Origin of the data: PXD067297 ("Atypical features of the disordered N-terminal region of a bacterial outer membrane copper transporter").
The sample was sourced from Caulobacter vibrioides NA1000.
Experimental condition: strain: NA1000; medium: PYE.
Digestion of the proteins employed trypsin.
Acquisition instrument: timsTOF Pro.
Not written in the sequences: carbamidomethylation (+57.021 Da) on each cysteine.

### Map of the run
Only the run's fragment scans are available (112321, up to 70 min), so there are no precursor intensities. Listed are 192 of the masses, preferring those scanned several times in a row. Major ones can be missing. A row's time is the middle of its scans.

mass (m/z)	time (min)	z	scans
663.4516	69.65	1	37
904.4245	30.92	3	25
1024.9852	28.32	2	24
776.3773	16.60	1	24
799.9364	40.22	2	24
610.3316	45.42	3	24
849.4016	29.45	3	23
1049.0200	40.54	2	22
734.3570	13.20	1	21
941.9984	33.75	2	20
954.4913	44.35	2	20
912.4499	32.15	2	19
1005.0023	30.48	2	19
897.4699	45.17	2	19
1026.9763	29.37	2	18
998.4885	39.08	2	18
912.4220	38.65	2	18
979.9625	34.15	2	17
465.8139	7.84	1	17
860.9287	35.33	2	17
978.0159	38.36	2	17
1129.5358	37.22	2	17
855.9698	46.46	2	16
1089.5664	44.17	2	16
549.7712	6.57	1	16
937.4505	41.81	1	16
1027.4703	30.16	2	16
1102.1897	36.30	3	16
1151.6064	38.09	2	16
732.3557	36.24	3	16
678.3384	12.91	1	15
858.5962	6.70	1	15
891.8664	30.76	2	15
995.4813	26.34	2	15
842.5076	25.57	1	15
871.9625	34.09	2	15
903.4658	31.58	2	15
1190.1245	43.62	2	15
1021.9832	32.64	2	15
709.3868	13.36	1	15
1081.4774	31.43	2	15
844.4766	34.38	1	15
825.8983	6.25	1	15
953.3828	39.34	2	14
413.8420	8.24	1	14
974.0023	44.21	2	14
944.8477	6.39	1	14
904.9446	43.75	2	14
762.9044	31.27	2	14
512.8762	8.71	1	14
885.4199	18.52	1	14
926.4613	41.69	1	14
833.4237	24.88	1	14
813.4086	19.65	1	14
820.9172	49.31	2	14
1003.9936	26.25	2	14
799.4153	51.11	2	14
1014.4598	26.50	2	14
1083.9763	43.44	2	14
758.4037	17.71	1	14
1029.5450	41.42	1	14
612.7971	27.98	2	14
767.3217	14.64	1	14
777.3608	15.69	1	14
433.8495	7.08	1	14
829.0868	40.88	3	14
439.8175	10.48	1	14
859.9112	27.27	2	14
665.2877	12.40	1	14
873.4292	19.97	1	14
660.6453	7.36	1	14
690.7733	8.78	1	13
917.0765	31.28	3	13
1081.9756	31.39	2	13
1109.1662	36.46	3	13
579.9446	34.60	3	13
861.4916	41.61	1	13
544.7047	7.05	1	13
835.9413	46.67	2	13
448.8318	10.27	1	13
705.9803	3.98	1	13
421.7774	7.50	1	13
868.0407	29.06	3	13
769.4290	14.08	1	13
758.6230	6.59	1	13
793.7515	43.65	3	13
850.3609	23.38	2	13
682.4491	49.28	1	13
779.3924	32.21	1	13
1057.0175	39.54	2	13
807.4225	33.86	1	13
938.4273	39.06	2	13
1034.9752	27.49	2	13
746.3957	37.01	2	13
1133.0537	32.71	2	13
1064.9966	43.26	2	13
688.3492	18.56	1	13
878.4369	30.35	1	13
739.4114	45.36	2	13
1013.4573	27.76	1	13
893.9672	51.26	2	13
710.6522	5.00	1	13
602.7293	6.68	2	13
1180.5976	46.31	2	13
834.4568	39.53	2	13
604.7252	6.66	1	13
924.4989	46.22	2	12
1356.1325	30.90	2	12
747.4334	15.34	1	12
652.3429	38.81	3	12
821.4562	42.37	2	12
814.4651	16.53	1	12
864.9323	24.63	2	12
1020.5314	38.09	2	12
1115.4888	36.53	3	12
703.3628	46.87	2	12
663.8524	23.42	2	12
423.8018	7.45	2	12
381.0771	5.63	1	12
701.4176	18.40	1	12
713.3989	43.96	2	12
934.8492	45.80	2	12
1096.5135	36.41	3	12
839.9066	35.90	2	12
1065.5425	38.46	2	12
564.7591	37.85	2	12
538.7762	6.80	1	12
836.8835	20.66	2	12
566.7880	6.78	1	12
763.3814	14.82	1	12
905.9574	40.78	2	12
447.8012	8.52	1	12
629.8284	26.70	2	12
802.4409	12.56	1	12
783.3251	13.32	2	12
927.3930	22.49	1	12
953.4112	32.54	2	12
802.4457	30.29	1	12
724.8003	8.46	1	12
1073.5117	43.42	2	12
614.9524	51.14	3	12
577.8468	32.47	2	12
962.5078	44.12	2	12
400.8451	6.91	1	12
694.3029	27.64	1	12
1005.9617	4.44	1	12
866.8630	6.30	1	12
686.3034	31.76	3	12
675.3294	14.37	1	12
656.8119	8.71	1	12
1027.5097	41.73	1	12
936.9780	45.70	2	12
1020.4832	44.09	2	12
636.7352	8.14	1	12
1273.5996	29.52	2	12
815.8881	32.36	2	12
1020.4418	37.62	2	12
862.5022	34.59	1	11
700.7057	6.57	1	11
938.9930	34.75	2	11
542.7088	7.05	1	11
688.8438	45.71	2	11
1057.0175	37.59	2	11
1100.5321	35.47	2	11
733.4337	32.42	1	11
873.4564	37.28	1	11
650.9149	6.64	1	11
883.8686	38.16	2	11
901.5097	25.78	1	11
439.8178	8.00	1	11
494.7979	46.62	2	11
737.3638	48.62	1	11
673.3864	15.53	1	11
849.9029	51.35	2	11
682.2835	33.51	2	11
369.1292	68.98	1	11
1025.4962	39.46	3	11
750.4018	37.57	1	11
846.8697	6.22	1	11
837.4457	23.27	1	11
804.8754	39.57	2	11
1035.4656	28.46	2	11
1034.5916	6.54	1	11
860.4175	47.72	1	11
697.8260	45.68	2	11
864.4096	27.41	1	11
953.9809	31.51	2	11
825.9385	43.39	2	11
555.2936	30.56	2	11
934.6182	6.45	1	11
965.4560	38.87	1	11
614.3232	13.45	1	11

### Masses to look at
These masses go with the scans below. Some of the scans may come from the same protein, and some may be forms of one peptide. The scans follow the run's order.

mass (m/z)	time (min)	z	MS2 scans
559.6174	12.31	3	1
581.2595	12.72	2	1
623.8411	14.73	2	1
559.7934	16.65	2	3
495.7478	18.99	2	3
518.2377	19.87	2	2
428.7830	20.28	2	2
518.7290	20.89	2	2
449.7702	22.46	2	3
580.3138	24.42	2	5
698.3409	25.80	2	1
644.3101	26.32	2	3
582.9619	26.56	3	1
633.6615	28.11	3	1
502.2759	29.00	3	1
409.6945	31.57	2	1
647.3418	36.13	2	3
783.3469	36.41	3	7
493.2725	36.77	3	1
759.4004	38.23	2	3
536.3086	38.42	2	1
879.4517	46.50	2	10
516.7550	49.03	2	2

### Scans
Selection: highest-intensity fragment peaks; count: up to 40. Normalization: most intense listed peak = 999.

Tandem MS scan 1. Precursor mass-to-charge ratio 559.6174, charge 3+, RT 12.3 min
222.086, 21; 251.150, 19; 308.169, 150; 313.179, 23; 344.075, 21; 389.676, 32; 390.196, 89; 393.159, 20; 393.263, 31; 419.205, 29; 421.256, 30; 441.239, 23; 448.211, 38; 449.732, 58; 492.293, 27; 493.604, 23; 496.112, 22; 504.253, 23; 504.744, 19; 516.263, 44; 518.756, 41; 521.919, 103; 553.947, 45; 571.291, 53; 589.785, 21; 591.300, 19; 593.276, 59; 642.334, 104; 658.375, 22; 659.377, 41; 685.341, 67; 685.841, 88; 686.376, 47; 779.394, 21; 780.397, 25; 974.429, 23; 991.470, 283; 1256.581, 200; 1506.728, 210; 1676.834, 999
Matches:
- IGHIAGHPDHAASTHR | 99%
Interpreted peaks:
| m/z | ion |
|---|---|
| 251.150 | internal HI |
| 308.169 | b3 |
| 390.196 | y7++ |
| 393.263 | a4 |
| 421.256 | b4 |
| 449.732 | b9++ |
| 492.293 | b5 |
| 521.919 | y15+++ |
| 553.947 | prec-NH3+++ |
| 571.291 | y5 |
| 593.276 | y11++ |
| 642.334 | y6 |
| 658.375 | a7 |
| 685.341 | y13++ |
| 685.841 | y13++ iso1 |
| 686.376 | b7 |
| 779.394 | y7 |
| 974.429 | y9-NH3 |
| 991.470 | y9 |
| 1256.581 | y12 |
| 1506.728 | y14 |
| 1676.834 | prec |

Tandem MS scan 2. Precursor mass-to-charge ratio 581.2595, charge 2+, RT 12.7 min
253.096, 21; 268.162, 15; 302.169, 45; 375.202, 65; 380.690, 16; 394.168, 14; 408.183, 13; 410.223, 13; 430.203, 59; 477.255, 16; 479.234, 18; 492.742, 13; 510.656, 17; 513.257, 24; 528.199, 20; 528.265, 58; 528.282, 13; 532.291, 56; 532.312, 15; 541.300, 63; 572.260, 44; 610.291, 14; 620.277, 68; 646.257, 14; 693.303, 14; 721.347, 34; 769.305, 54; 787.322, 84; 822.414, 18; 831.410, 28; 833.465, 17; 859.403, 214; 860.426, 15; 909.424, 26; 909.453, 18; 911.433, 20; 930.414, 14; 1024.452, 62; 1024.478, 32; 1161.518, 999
Matches:
- HDSTSTGTPMK | 99%
Interpreted peaks:
| m/z | ion |
|---|---|
| 375.202 | y3 |
| 394.168 | b8++ |
| 528.199 | b5 |
| 572.260 | prec-H2O++ |
| 721.347 | y7 |
| 769.305 | b8-H2O |
| 787.322 | b8 |
| 909.424 | y9 |
| 1024.452 | y10 |
| 1161.518 | prec |

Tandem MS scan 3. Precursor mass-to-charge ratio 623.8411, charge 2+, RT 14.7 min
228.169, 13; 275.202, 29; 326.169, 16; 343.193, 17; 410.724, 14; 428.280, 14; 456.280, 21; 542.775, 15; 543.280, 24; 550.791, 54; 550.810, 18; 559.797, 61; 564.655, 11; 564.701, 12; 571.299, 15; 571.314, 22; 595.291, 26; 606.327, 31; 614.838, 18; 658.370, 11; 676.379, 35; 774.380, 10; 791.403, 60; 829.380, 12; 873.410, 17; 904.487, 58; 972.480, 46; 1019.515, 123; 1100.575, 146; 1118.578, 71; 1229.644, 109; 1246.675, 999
Matches:
- KVDIDYTHKK | 99%
Interpreted peaks:
| m/z | ion |
|---|---|
| 228.169 | b2 |
| 275.202 | y2 |
| 326.169 | b3-NH3 |
| 343.193 | b3 |
| 456.280 | b4 |
| 550.791 | b9++ |
| 559.797 | y9++ |
| 571.314 | b5 |
| 614.838 | prec-H2O++ |
| 658.370 | y5-H2O |
| 676.379 | y5 |
| 774.380 | y6-NH3 |
| 791.403 | y6 |
| 904.487 | y7 |
| 972.480 | b8 |
| 1019.515 | y8 |
| 1100.575 | b9 |
| 1118.578 | y9 |
| 1246.675 | prec |

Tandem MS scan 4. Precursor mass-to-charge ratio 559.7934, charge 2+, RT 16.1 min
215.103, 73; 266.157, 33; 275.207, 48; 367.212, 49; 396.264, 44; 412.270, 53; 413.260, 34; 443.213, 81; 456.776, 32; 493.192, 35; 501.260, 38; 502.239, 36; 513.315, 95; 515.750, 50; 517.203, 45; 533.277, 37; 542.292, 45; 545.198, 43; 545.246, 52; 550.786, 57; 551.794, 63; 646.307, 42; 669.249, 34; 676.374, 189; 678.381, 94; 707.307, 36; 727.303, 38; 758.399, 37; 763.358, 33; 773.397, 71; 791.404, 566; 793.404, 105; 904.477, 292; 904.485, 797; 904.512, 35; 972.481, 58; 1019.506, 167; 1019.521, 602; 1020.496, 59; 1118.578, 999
Relative to scan 3, this peptide measures about 128.10 Da lighter. The peaks in common include that scan's y2, y5, y6, y7 and y8. Shifted by that mass: scan 3's b3 to 215.103 (b2 here), b5 to 443.213 (b4 here), b9 to 972.481 (b8 here).
Matches:
- VDIDYTHKK | 99%
Interpreted peaks:
| m/z | ion |
|---|---|
| 215.103 | b2 |
| 275.207 | y2 |
| 412.270 | y3 |
| 443.213 | b4 |
| 501.260 | y8-H2O++ |
| 513.315 | y4 |
| 517.203 | internal DYTH |
| 550.786 | prec-H2O++ |
| 676.374 | y5 |
| 773.397 | y6-H2O |
| 791.404 | y6 |
| 904.485 | y7 |
| 972.481 | b8 |
| 1019.521 | y8 |
| 1118.578 | prec |

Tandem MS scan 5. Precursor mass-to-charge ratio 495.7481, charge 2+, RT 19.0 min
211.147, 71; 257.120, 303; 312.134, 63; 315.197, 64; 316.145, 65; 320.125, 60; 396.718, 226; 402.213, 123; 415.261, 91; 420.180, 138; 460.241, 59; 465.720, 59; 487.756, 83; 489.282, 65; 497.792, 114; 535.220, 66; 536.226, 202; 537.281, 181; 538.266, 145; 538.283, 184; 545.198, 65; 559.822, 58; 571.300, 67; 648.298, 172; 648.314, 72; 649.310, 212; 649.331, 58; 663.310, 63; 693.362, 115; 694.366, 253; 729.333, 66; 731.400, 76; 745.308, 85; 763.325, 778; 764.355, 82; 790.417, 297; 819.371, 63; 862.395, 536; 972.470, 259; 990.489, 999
Relative to scan 3, this peptide measures about 256.19 Da lighter. Moved by the same mass: that scan's y6 to 535.220 (y4 here), y7 to 648.298 (y5 here), y8 to 763.325 (y6 here), y9 to 862.395 (y7 here).
Matches:
- KVDIDYTH | 99%
Interpreted peaks:
| m/z | ion |
|---|---|
| 211.147 | b2-NH3 |
| 257.120 | y2 |
| 315.197 | a3 |
| 420.180 | y3 |
| 535.220 | y4 |
| 571.300 | b5 |
| 648.298 | y5 |
| 745.308 | y6-H2O |
| 763.325 | y6 |
| 862.395 | y7 |
| 990.489 | prec |

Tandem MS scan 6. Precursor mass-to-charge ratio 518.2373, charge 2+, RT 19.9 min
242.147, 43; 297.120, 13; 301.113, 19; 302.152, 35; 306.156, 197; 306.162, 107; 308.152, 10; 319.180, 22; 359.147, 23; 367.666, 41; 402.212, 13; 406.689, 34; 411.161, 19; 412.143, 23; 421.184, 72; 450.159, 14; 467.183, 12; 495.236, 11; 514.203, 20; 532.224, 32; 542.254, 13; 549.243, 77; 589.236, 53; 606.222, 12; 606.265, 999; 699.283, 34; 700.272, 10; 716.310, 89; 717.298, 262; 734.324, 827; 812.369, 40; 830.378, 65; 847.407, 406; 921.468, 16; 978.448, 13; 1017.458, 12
Matches:
- GMIQGQDMR | 99%
Interpreted peaks:
| m/z | ion |
|---|---|
| 301.113 | internal GQD |
| 302.152 | b3 |
| 306.162 | y2 |
| 367.666 | y6++ |
| 421.184 | y3 |
| 549.243 | y4 |
| 589.236 | y5-NH3 |
| 606.265 | y5 |
| 716.310 | y6-H2O |
| 717.298 | y6-NH3 |
| 734.324 | y6 |
| 830.378 | y7-NH3 |
| 847.407 | y7 |
| 978.448 | y8 |

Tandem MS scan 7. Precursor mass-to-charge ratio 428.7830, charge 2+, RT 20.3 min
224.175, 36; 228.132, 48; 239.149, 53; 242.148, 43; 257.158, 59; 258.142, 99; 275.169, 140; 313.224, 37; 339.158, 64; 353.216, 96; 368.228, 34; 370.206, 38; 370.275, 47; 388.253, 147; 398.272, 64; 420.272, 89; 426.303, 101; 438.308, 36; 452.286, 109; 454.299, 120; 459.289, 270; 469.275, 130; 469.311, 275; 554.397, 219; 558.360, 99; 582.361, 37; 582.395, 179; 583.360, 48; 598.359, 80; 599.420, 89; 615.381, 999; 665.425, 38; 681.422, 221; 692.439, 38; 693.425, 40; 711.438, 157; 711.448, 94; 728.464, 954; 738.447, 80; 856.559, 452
Matches:
- KLGVALQK | 99%
Interpreted peaks:
| m/z | ion |
|---|---|
| 224.175 | b2-H2O |
| 228.132 | internal GVA |
| 242.148 | internal LQ |
| 257.158 | y2-H2O |
| 258.142 | y2-NH3 |
| 275.169 | y2 |
| 388.253 | y3 |
| 398.272 | b4 |
| 420.272 | prec-NH3++ |
| 452.286 | b5-NH3 |
| 459.289 | y4 |
| 469.311 | b5 |
| 554.397 | a6 |
| 558.360 | y5 |
| 582.395 | b6 |
| 598.359 | y6-NH3 |
| 615.381 | y6 |
| 692.439 | b7-H2O |
| 693.425 | b7-NH3 |
| 711.438 | y7-NH3 |
| 728.464 | y7 |
| 856.559 | prec |

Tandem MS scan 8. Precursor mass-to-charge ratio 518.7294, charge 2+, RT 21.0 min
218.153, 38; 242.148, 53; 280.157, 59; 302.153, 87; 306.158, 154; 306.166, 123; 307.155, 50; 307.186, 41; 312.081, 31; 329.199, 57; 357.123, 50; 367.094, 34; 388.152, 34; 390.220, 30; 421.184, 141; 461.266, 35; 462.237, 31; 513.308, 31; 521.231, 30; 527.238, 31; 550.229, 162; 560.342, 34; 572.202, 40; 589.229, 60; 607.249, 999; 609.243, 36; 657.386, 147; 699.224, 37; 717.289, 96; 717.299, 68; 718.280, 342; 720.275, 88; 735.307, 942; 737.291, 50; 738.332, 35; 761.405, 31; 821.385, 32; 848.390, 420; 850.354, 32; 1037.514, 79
Against scan 6, this peptide measures about 0.98 Da heavier. Recurring here: scan 6's b3, y2 and y3. Shifted by that mass: that scan's y4 to 550.229, y5 to 607.249, y6 to 735.307, y7 to 848.390.
Matches:
- GMIQGQ[Deamidated]DMR | 99%
Interpreted peaks:
| m/z | ion |
|---|---|
| 242.148 | internal IQ |
| 302.153 | b3 |
| 306.158 | y2 |
| 421.184 | y3 |
| 550.229 | y4 |
| 607.249 | y5 |
| 717.299 | y6-H2O |
| 718.280 | y6-NH3 |
| 735.307 | y6 |
| 848.390 | y7 |

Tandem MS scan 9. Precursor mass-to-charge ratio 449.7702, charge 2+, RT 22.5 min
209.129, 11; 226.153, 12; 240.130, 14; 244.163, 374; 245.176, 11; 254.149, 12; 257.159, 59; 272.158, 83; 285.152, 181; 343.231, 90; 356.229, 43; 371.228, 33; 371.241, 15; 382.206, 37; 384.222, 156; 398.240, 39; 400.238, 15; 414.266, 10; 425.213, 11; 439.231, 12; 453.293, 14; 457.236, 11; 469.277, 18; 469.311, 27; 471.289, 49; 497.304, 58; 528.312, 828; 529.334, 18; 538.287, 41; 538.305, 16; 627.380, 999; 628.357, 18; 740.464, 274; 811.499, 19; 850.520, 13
Matches:
- SAIVGGAVPK | 99%
Interpreted peaks:
| m/z | ion |
|---|---|
| 226.153 | y2-H2O |
| 244.163 | y2 |
| 254.149 | b3-H2O |
| 272.158 | b3 |
| 285.152 | internal VGGA |
| 343.231 | y3 |
| 371.228 | b4 |
| 414.266 | y4 |
| 471.289 | y5 |
| 528.312 | y6 |
| 538.305 | b7-H2O |
| 627.380 | y7 |
| 740.464 | y8 |
| 811.499 | y9 |

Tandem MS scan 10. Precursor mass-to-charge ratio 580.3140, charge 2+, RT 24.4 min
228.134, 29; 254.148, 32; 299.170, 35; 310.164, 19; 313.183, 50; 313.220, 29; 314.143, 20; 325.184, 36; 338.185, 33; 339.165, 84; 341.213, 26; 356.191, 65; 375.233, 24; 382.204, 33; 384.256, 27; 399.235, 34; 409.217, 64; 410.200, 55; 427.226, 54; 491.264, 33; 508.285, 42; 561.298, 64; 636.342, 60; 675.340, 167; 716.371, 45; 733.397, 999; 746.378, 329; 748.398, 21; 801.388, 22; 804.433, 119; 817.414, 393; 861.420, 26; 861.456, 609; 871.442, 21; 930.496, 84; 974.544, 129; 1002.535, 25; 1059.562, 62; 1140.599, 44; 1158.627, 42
Matches:
- ANIGAPQVAYR | 99%
Interpreted peaks:
| m/z | ion |
|---|---|
| 228.134 | internal NI |
| 299.170 | b3 |
| 310.164 | y5-NH3++ |
| 325.184 | internal PQV |
| 338.185 | y2 |
| 339.165 | b4-NH3 |
| 356.191 | b4 |
| 399.235 | a5 |
| 409.217 | y3 |
| 410.200 | b5-NH3 |
| 427.226 | b5 |
| 491.264 | y4-NH3 |
| 508.285 | y4 |
| 636.342 | y5 |
| 716.371 | y6-NH3 |
| 733.397 | y6 |
| 804.433 | y7 |
| 861.456 | y8 |
| 974.544 | y9 |

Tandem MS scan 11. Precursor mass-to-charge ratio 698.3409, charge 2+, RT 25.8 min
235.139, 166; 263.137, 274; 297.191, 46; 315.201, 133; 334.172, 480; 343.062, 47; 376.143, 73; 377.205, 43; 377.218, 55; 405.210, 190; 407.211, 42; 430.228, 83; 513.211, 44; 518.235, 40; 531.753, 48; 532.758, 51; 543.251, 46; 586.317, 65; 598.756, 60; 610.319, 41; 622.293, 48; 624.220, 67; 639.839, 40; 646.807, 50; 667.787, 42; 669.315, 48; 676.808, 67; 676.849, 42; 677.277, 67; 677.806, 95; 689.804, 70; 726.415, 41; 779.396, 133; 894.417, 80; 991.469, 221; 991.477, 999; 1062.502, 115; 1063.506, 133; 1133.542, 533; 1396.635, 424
Matches:
- YVAAPDYSVDPAK | 99%
Interpreted peaks:
| m/z | ion |
|---|---|
| 235.139 | a2 |
| 263.137 | b2 |
| 297.191 | y3-H2O |
| 315.201 | y3 |
| 334.172 | b3 |
| 377.218 | a4 |
| 405.210 | b4 |
| 430.228 | y4 |
| 531.753 | y10++ |
| 677.277 | internal PDYSVD |
| 779.396 | y7 |
| 894.417 | y8 |
| 991.477 | y9 |
| 1062.502 | y10 |
| 1063.506 | y10 iso1 |
| 1133.542 | y11 |

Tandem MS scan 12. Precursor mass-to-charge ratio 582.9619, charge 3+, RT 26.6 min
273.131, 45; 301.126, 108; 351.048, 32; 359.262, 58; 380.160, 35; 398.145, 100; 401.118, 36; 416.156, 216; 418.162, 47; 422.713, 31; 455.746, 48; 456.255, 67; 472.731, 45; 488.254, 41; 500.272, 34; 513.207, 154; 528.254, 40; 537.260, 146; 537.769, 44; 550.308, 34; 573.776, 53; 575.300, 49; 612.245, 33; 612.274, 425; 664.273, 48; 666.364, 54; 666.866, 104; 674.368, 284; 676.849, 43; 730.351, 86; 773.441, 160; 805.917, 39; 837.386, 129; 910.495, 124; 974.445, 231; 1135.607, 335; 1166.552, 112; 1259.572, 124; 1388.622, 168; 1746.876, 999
Matches:
- HYDPVPQHVADEVIK | 99%
Interpreted peaks:
| m/z | ion |
|---|---|
| 273.131 | a2 |
| 301.126 | b2 |
| 359.262 | y3 |
| 398.145 | b3-H2O |
| 416.156 | b3 |
| 455.746 | y8++ |
| 513.207 | b4 |
| 528.254 | b9-H2O++ |
| 537.260 | b9++ |
| 612.274 | b5 |
| 666.364 | y12++ |
| 674.368 | y6 |
| 773.441 | y7 |
| 837.386 | b7 |
| 910.495 | y8 |
| 974.445 | b8 |
| 1135.607 | y10 |
| 1259.572 | b11 |
| 1388.622 | b12 |
| 1746.876 | prec |

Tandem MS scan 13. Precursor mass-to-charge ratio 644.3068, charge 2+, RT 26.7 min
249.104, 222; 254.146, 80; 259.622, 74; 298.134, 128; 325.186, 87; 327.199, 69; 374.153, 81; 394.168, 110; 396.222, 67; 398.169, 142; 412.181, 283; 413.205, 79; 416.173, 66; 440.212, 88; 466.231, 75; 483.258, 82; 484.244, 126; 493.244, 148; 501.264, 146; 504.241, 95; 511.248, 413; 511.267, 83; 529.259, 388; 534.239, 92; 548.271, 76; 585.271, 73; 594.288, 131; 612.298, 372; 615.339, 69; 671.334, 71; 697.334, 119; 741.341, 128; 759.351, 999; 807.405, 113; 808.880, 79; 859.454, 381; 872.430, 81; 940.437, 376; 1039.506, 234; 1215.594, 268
Matches:
- AAADSLPAGADVTE | 90%
Interpreted peaks:
| m/z | ion |
|---|---|
| 249.104 | y2 |
| 398.169 | b5-H2O |
| 412.181 | internal PAGAD |
| 416.173 | b5 |
| 501.264 | a6 |
| 511.248 | b6-H2O |
| 529.259 | b6 |
| 534.239 | y5 |
| 741.341 | y8-H2O |
| 759.351 | y8 |
| 807.405 | b10-H2O |
| 872.430 | y9 |
| 940.437 | b11 |
| 1039.506 | b12 |

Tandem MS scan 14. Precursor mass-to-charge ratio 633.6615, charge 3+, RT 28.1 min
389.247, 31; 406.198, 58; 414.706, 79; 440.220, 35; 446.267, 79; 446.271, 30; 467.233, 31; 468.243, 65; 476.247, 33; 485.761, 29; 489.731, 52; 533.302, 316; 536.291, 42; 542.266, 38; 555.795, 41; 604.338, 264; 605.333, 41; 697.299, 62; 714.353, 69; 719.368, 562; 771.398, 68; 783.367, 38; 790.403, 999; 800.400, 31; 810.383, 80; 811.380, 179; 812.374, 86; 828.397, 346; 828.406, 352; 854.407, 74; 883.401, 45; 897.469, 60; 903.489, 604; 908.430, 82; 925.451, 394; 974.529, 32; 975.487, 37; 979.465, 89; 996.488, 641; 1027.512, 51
Matches:
- IGYHAATNPAIADASGLTR | 99%
Interpreted peaks:
| m/z | ion |
|---|---|
| 389.247 | y3 |
| 414.706 | b8++ |
| 446.271 | y4 |
| 468.243 | internal PAIAD |
| 533.302 | y5 |
| 536.291 | y11++ |
| 542.266 | b5 |
| 604.338 | y6 |
| 714.353 | b7 |
| 719.368 | y7 |
| 790.403 | y8 |
| 800.400 | a8 |
| 810.383 | b8-H2O |
| 811.380 | b8-NH3 |
| 828.397 | b8 |
| 854.407 | b18-NH3++ |
| 903.489 | y9 |
| 908.430 | b9-NH3 |
| 925.451 | b9 |
| 974.529 | y10 |
| 979.465 | b10-NH3 |
| 996.488 | b10 |

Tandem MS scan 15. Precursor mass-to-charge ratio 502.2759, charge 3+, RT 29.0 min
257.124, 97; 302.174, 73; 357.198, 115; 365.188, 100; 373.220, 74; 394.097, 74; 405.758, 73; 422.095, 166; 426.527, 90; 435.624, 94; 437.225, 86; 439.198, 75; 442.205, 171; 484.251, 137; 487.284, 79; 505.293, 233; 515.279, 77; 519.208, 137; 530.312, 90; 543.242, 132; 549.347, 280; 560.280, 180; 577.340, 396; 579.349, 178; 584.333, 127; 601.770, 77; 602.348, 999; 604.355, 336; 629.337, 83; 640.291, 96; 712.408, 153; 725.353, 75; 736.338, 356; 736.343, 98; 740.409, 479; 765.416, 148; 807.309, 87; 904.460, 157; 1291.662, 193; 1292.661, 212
Matches:
- VIHGGLYYPTGSLK | 90%
Interpreted peaks:
| m/z | ion |
|---|---|
| 487.284 | y5-H2O |
| 505.293 | y5 |
| 549.347 | a6 |
| 577.340 | b6 |
| 584.333 | y6-H2O |
| 602.348 | y6 |
| 712.408 | a7 |
| 740.409 | b7 |
| 765.416 | y7 |
| 1292.661 | y12 |

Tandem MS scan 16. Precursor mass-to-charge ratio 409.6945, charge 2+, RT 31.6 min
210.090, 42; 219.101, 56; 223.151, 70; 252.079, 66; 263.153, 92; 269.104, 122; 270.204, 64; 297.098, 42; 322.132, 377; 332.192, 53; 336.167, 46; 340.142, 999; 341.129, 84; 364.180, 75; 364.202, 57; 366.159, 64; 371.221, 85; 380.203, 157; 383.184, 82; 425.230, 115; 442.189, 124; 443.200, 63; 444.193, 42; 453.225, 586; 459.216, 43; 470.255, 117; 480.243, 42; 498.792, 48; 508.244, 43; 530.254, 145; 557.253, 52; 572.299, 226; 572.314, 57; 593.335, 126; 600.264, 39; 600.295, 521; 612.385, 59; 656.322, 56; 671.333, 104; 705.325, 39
Matches:
- AMHLFAE | 85%
Interpreted peaks:
| m/z | ion |
|---|---|
| 219.101 | y2 |
| 269.104 | internal MH |
| 322.132 | b3-H2O |
| 336.167 | b6++ |
| 340.142 | b3 |
| 425.230 | a4 |
| 453.225 | b4 |
| 572.299 | a5 |
| 600.295 | b5 |
| 671.333 | b6 |

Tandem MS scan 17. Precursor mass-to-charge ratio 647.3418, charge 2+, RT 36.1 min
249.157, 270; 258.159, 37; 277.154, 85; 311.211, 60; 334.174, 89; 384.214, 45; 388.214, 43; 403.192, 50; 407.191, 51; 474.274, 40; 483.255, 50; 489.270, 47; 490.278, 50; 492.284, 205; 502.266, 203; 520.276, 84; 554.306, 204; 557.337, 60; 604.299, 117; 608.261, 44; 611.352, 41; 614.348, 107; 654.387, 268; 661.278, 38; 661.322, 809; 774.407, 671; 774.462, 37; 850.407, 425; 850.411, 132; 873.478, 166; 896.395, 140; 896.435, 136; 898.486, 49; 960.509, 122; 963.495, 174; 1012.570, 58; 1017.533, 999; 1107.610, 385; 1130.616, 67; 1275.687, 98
Matches:
- YLGSVIGDLNSR | 99%
Interpreted peaks:
| m/z | ion |
|---|---|
| 249.157 | a2 |
| 277.154 | b2 |
| 334.174 | b3 |
| 403.192 | b4-H2O |
| 492.284 | a5 |
| 502.266 | b5-H2O |
| 520.276 | b5 |
| 604.299 | y5 |
| 661.322 | y6 |
| 774.407 | y7 |
| 873.478 | y8 |
| 960.509 | y9 |
| 1017.533 | y10 |
| 1130.616 | y11 |

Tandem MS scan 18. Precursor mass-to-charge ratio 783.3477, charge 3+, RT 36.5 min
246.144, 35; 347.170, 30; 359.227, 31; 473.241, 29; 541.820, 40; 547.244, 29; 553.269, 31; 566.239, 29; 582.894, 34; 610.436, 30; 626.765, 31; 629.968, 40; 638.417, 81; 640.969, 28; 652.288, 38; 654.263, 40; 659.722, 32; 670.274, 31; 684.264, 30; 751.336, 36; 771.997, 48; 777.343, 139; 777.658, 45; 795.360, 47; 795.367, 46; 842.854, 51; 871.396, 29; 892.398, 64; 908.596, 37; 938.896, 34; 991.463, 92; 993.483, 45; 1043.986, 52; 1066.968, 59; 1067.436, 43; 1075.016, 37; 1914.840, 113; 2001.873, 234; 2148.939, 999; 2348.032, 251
Matches:
- AQFSMVYDHYDPVPQHVADE | 85%
Interpreted peaks:
| m/z | ion |
|---|---|
| 347.170 | b3 |
| 670.274 | b11-H2O++ |
| 777.343 | b13++ |
| 777.658 | prec-NH3+++ |
| 795.360 | y7 |
| 842.854 | y14++ |
| 892.398 | y15++ |
| 1914.840 | y16 |
| 2001.873 | y17 |
| 2148.939 | y18 |
| 2348.032 | prec |

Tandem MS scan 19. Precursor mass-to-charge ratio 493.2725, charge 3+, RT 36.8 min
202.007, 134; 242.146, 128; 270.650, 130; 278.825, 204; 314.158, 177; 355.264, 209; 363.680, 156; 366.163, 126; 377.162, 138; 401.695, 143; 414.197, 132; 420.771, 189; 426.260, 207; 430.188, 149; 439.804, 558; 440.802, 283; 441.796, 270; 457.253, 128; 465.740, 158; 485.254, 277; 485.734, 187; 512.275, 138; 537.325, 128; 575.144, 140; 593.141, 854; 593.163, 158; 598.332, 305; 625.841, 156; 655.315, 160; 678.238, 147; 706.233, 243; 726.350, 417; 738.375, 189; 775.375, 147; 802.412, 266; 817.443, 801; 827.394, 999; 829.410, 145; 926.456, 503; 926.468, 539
Matches: unknown

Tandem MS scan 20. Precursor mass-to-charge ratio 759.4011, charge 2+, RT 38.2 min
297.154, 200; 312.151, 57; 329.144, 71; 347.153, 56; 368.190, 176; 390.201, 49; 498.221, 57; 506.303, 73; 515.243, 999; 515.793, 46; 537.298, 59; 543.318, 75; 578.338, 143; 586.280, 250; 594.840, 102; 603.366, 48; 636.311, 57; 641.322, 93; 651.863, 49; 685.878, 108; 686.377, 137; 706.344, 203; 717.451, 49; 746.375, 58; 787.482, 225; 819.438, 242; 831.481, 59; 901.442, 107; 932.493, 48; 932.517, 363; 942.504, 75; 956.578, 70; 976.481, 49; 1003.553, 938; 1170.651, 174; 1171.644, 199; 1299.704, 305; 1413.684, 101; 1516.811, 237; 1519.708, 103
Matches:
- TDPAIHALLAPAQAE | 99%
Interpreted peaks:
| m/z | ion |
|---|---|
| 297.154 | internal PAQ |
| 329.144 | y3-H2O |
| 347.153 | y3 |
| 368.190 | internal APAQ |
| 498.221 | y5-NH3 |
| 515.243 | y5 |
| 586.280 | y6 |
| 685.878 | b14++ |
| 686.377 | b14++ iso1 |
| 706.344 | b7 |
| 819.438 | b8 |
| 932.517 | b9 |
| 1003.553 | b10 |
| 1171.644 | b12 |
| 1299.704 | b13 |

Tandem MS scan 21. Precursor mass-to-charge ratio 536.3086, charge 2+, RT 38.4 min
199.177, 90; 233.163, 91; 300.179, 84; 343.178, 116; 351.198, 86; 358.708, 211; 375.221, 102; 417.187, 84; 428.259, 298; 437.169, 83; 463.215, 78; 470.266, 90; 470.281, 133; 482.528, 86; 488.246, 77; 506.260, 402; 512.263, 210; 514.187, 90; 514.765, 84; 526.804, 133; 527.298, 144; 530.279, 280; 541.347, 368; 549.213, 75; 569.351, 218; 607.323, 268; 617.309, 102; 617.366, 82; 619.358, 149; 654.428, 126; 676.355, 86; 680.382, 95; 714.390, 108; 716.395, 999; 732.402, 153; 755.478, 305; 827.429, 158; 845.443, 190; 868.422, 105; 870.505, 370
Matches:
- LLEPIMKVE | 99%
Interpreted peaks:
| m/z | ion |
|---|---|
| 199.177 | a2 |
| 358.708 | y6++ |
| 375.221 | y3 |
| 470.281 | internal PIMK |
| 488.246 | y4-H2O |
| 506.260 | y4 |
| 527.298 | prec-H2O++ |
| 619.358 | y5 |
| 716.395 | y6 |
| 827.429 | y7-H2O |
| 845.443 | y7 |

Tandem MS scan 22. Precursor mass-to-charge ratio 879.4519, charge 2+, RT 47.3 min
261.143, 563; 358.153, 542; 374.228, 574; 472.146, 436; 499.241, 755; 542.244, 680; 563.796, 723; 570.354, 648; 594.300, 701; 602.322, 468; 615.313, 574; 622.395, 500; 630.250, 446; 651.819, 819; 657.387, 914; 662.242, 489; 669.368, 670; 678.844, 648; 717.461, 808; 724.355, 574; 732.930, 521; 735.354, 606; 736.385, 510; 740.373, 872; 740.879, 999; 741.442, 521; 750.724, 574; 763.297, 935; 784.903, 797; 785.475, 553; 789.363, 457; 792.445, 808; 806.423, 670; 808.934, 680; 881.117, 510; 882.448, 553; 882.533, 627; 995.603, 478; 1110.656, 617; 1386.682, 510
Matches:
- TGDTLCDPLKSPVILE | 85%
Interpreted peaks:
| m/z | ion |
|---|---|
| 261.143 | y2 |
| 374.228 | y3 |
| 570.354 | y5 |
| 622.395 | internal PLKSPV |
| 630.250 | b6-H2O |
| 657.387 | y6 |
| 740.373 | b14-H2O++ |
| 740.879 | b14-NH3++ |
| 763.297 | b7 |
| 785.475 | y7 |
| 995.603 | y9 |
| 1110.656 | y10 |

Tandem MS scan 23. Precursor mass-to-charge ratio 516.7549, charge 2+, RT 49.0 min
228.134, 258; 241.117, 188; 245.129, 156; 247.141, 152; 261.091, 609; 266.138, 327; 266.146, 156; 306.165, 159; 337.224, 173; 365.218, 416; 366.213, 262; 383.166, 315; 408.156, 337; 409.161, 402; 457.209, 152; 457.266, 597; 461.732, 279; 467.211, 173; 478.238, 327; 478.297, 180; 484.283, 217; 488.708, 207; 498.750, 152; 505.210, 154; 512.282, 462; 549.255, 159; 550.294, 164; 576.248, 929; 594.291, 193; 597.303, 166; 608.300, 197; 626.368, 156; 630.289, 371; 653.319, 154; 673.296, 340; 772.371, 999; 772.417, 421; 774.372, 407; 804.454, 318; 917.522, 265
Matches:
- MEFPAPVIE | 98%
Interpreted peaks:
| m/z | ion |
|---|---|
| 261.091 | b2 |
| 365.218 | internal PAPV |
| 408.156 | b3 |
| 457.266 | y4 |
| 505.210 | b4 |
| 576.248 | b5 |
| 673.296 | b6 |
| 772.371 | b7 |
| 772.417 | y7 |

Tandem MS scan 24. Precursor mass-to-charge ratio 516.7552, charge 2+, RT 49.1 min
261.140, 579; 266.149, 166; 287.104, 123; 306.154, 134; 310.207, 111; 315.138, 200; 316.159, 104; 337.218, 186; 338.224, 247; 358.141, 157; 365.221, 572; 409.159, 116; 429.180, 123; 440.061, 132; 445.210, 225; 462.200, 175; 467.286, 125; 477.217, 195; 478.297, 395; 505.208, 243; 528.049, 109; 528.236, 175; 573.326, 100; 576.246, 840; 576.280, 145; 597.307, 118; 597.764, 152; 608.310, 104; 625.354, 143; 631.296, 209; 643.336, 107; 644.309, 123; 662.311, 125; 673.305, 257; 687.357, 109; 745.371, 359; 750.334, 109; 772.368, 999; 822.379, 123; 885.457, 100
Same precursor as scan 23 and at about the same time. The peaks in common include scan 23's b4, b5, b6 and b7.
Matches:
- MEFPAPVIE | 98%
Interpreted peaks:
| m/z | ion |
|---|---|
| 261.140 | y2 |
| 266.149 | internal PAP |
| 445.210 | internal EFPA |
| 477.217 | a4 |
| 505.208 | b4 |
| 576.246 | b5 |
| 625.354 | y6 |
| 673.305 | b6 |
| 772.368 | b7 |
| 885.457 | b8 |

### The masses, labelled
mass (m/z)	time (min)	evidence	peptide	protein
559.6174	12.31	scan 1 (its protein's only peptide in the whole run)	IGHIAGHPDHAASTHR	LacI-family transcriptional regulator (A0A0H3C5A4) (rests on one peptide)
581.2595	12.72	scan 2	HDSTSTGTPMK	S-formylglutathione hydrolase (A0A0H3CB24)
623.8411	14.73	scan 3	KVDIDYTHKK	fusA
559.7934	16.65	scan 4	VDIDYTHKK	fusA
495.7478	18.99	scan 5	KVDIDYTH	fusA
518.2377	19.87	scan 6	GMIQGQDMR	fusA
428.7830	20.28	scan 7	KLGVALQK	fusA
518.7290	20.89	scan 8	GMIQGQ[Deamidated]DMR	fusA
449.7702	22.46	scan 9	SAIVGGAVPK	fusA
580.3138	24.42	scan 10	ANIGAPQVAYR	fusA
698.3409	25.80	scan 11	YVAAPDYSVDPAK	Aminobutyraldehyde dehydrogenase (A0A0H3CB81)
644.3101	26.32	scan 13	AAADSLPAGADVTE	AcrR-family transcriptional regulator (A0A0H3CD48)
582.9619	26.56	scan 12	HYDPVPQHVADEVIK	fusA
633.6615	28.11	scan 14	IGYHAATNPAIADASGLTR	AcrR-family transcriptional regulator (A0A0H3CD48)
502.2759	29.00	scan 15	VIHGGLYYPTGSLK	Aminobutyraldehyde dehydrogenase (A0A0H3CB81)
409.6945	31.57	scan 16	AMHLFAE	AcrR-family transcriptional regulator (A0A0H3CD48)
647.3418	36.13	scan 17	YLGSVIGDLNSR	fusA
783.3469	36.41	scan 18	AQFSMVYDHYDPVPQHVADE	fusA
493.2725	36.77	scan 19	not assigned	-
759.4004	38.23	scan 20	TDPAIHALLAPAQAE	AcrR-family transcriptional regulator (A0A0H3CD48)
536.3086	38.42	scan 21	LLEPIMKVE	fusA
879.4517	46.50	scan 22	TGDTLCDPLKSPVILE	fusA
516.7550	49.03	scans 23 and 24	MEFPAPVIE	fusA

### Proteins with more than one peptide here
- Scans 3, 4, 5, 6, 7, 8, 9, 10, 12, 17, 18, 21, 22, 23 and 24: 13 peptides of Elongation factor G (fusA, B8H414). These scans cover residues 385-400, 402-410, 423-430, 474-484, 490-499, 527-536, 601-609, 616-627, 629-637 and 667-689 of its 692 residues.
- Scans 11 and 15: 2 peptides of Aminobutyraldehyde dehydrogenase (CCNA_03278, A0A0H3CB81). These scans cover residues 51-64 and 277-289 of its 372 residues.
- Scans 13, 14, 16 and 20: 4 peptides of AcrR-family transcriptional regulator (CCNA_03453, A0A0H3CD48). These scans cover residues 24-49, 80-93 and 120-134 of its 209 residues.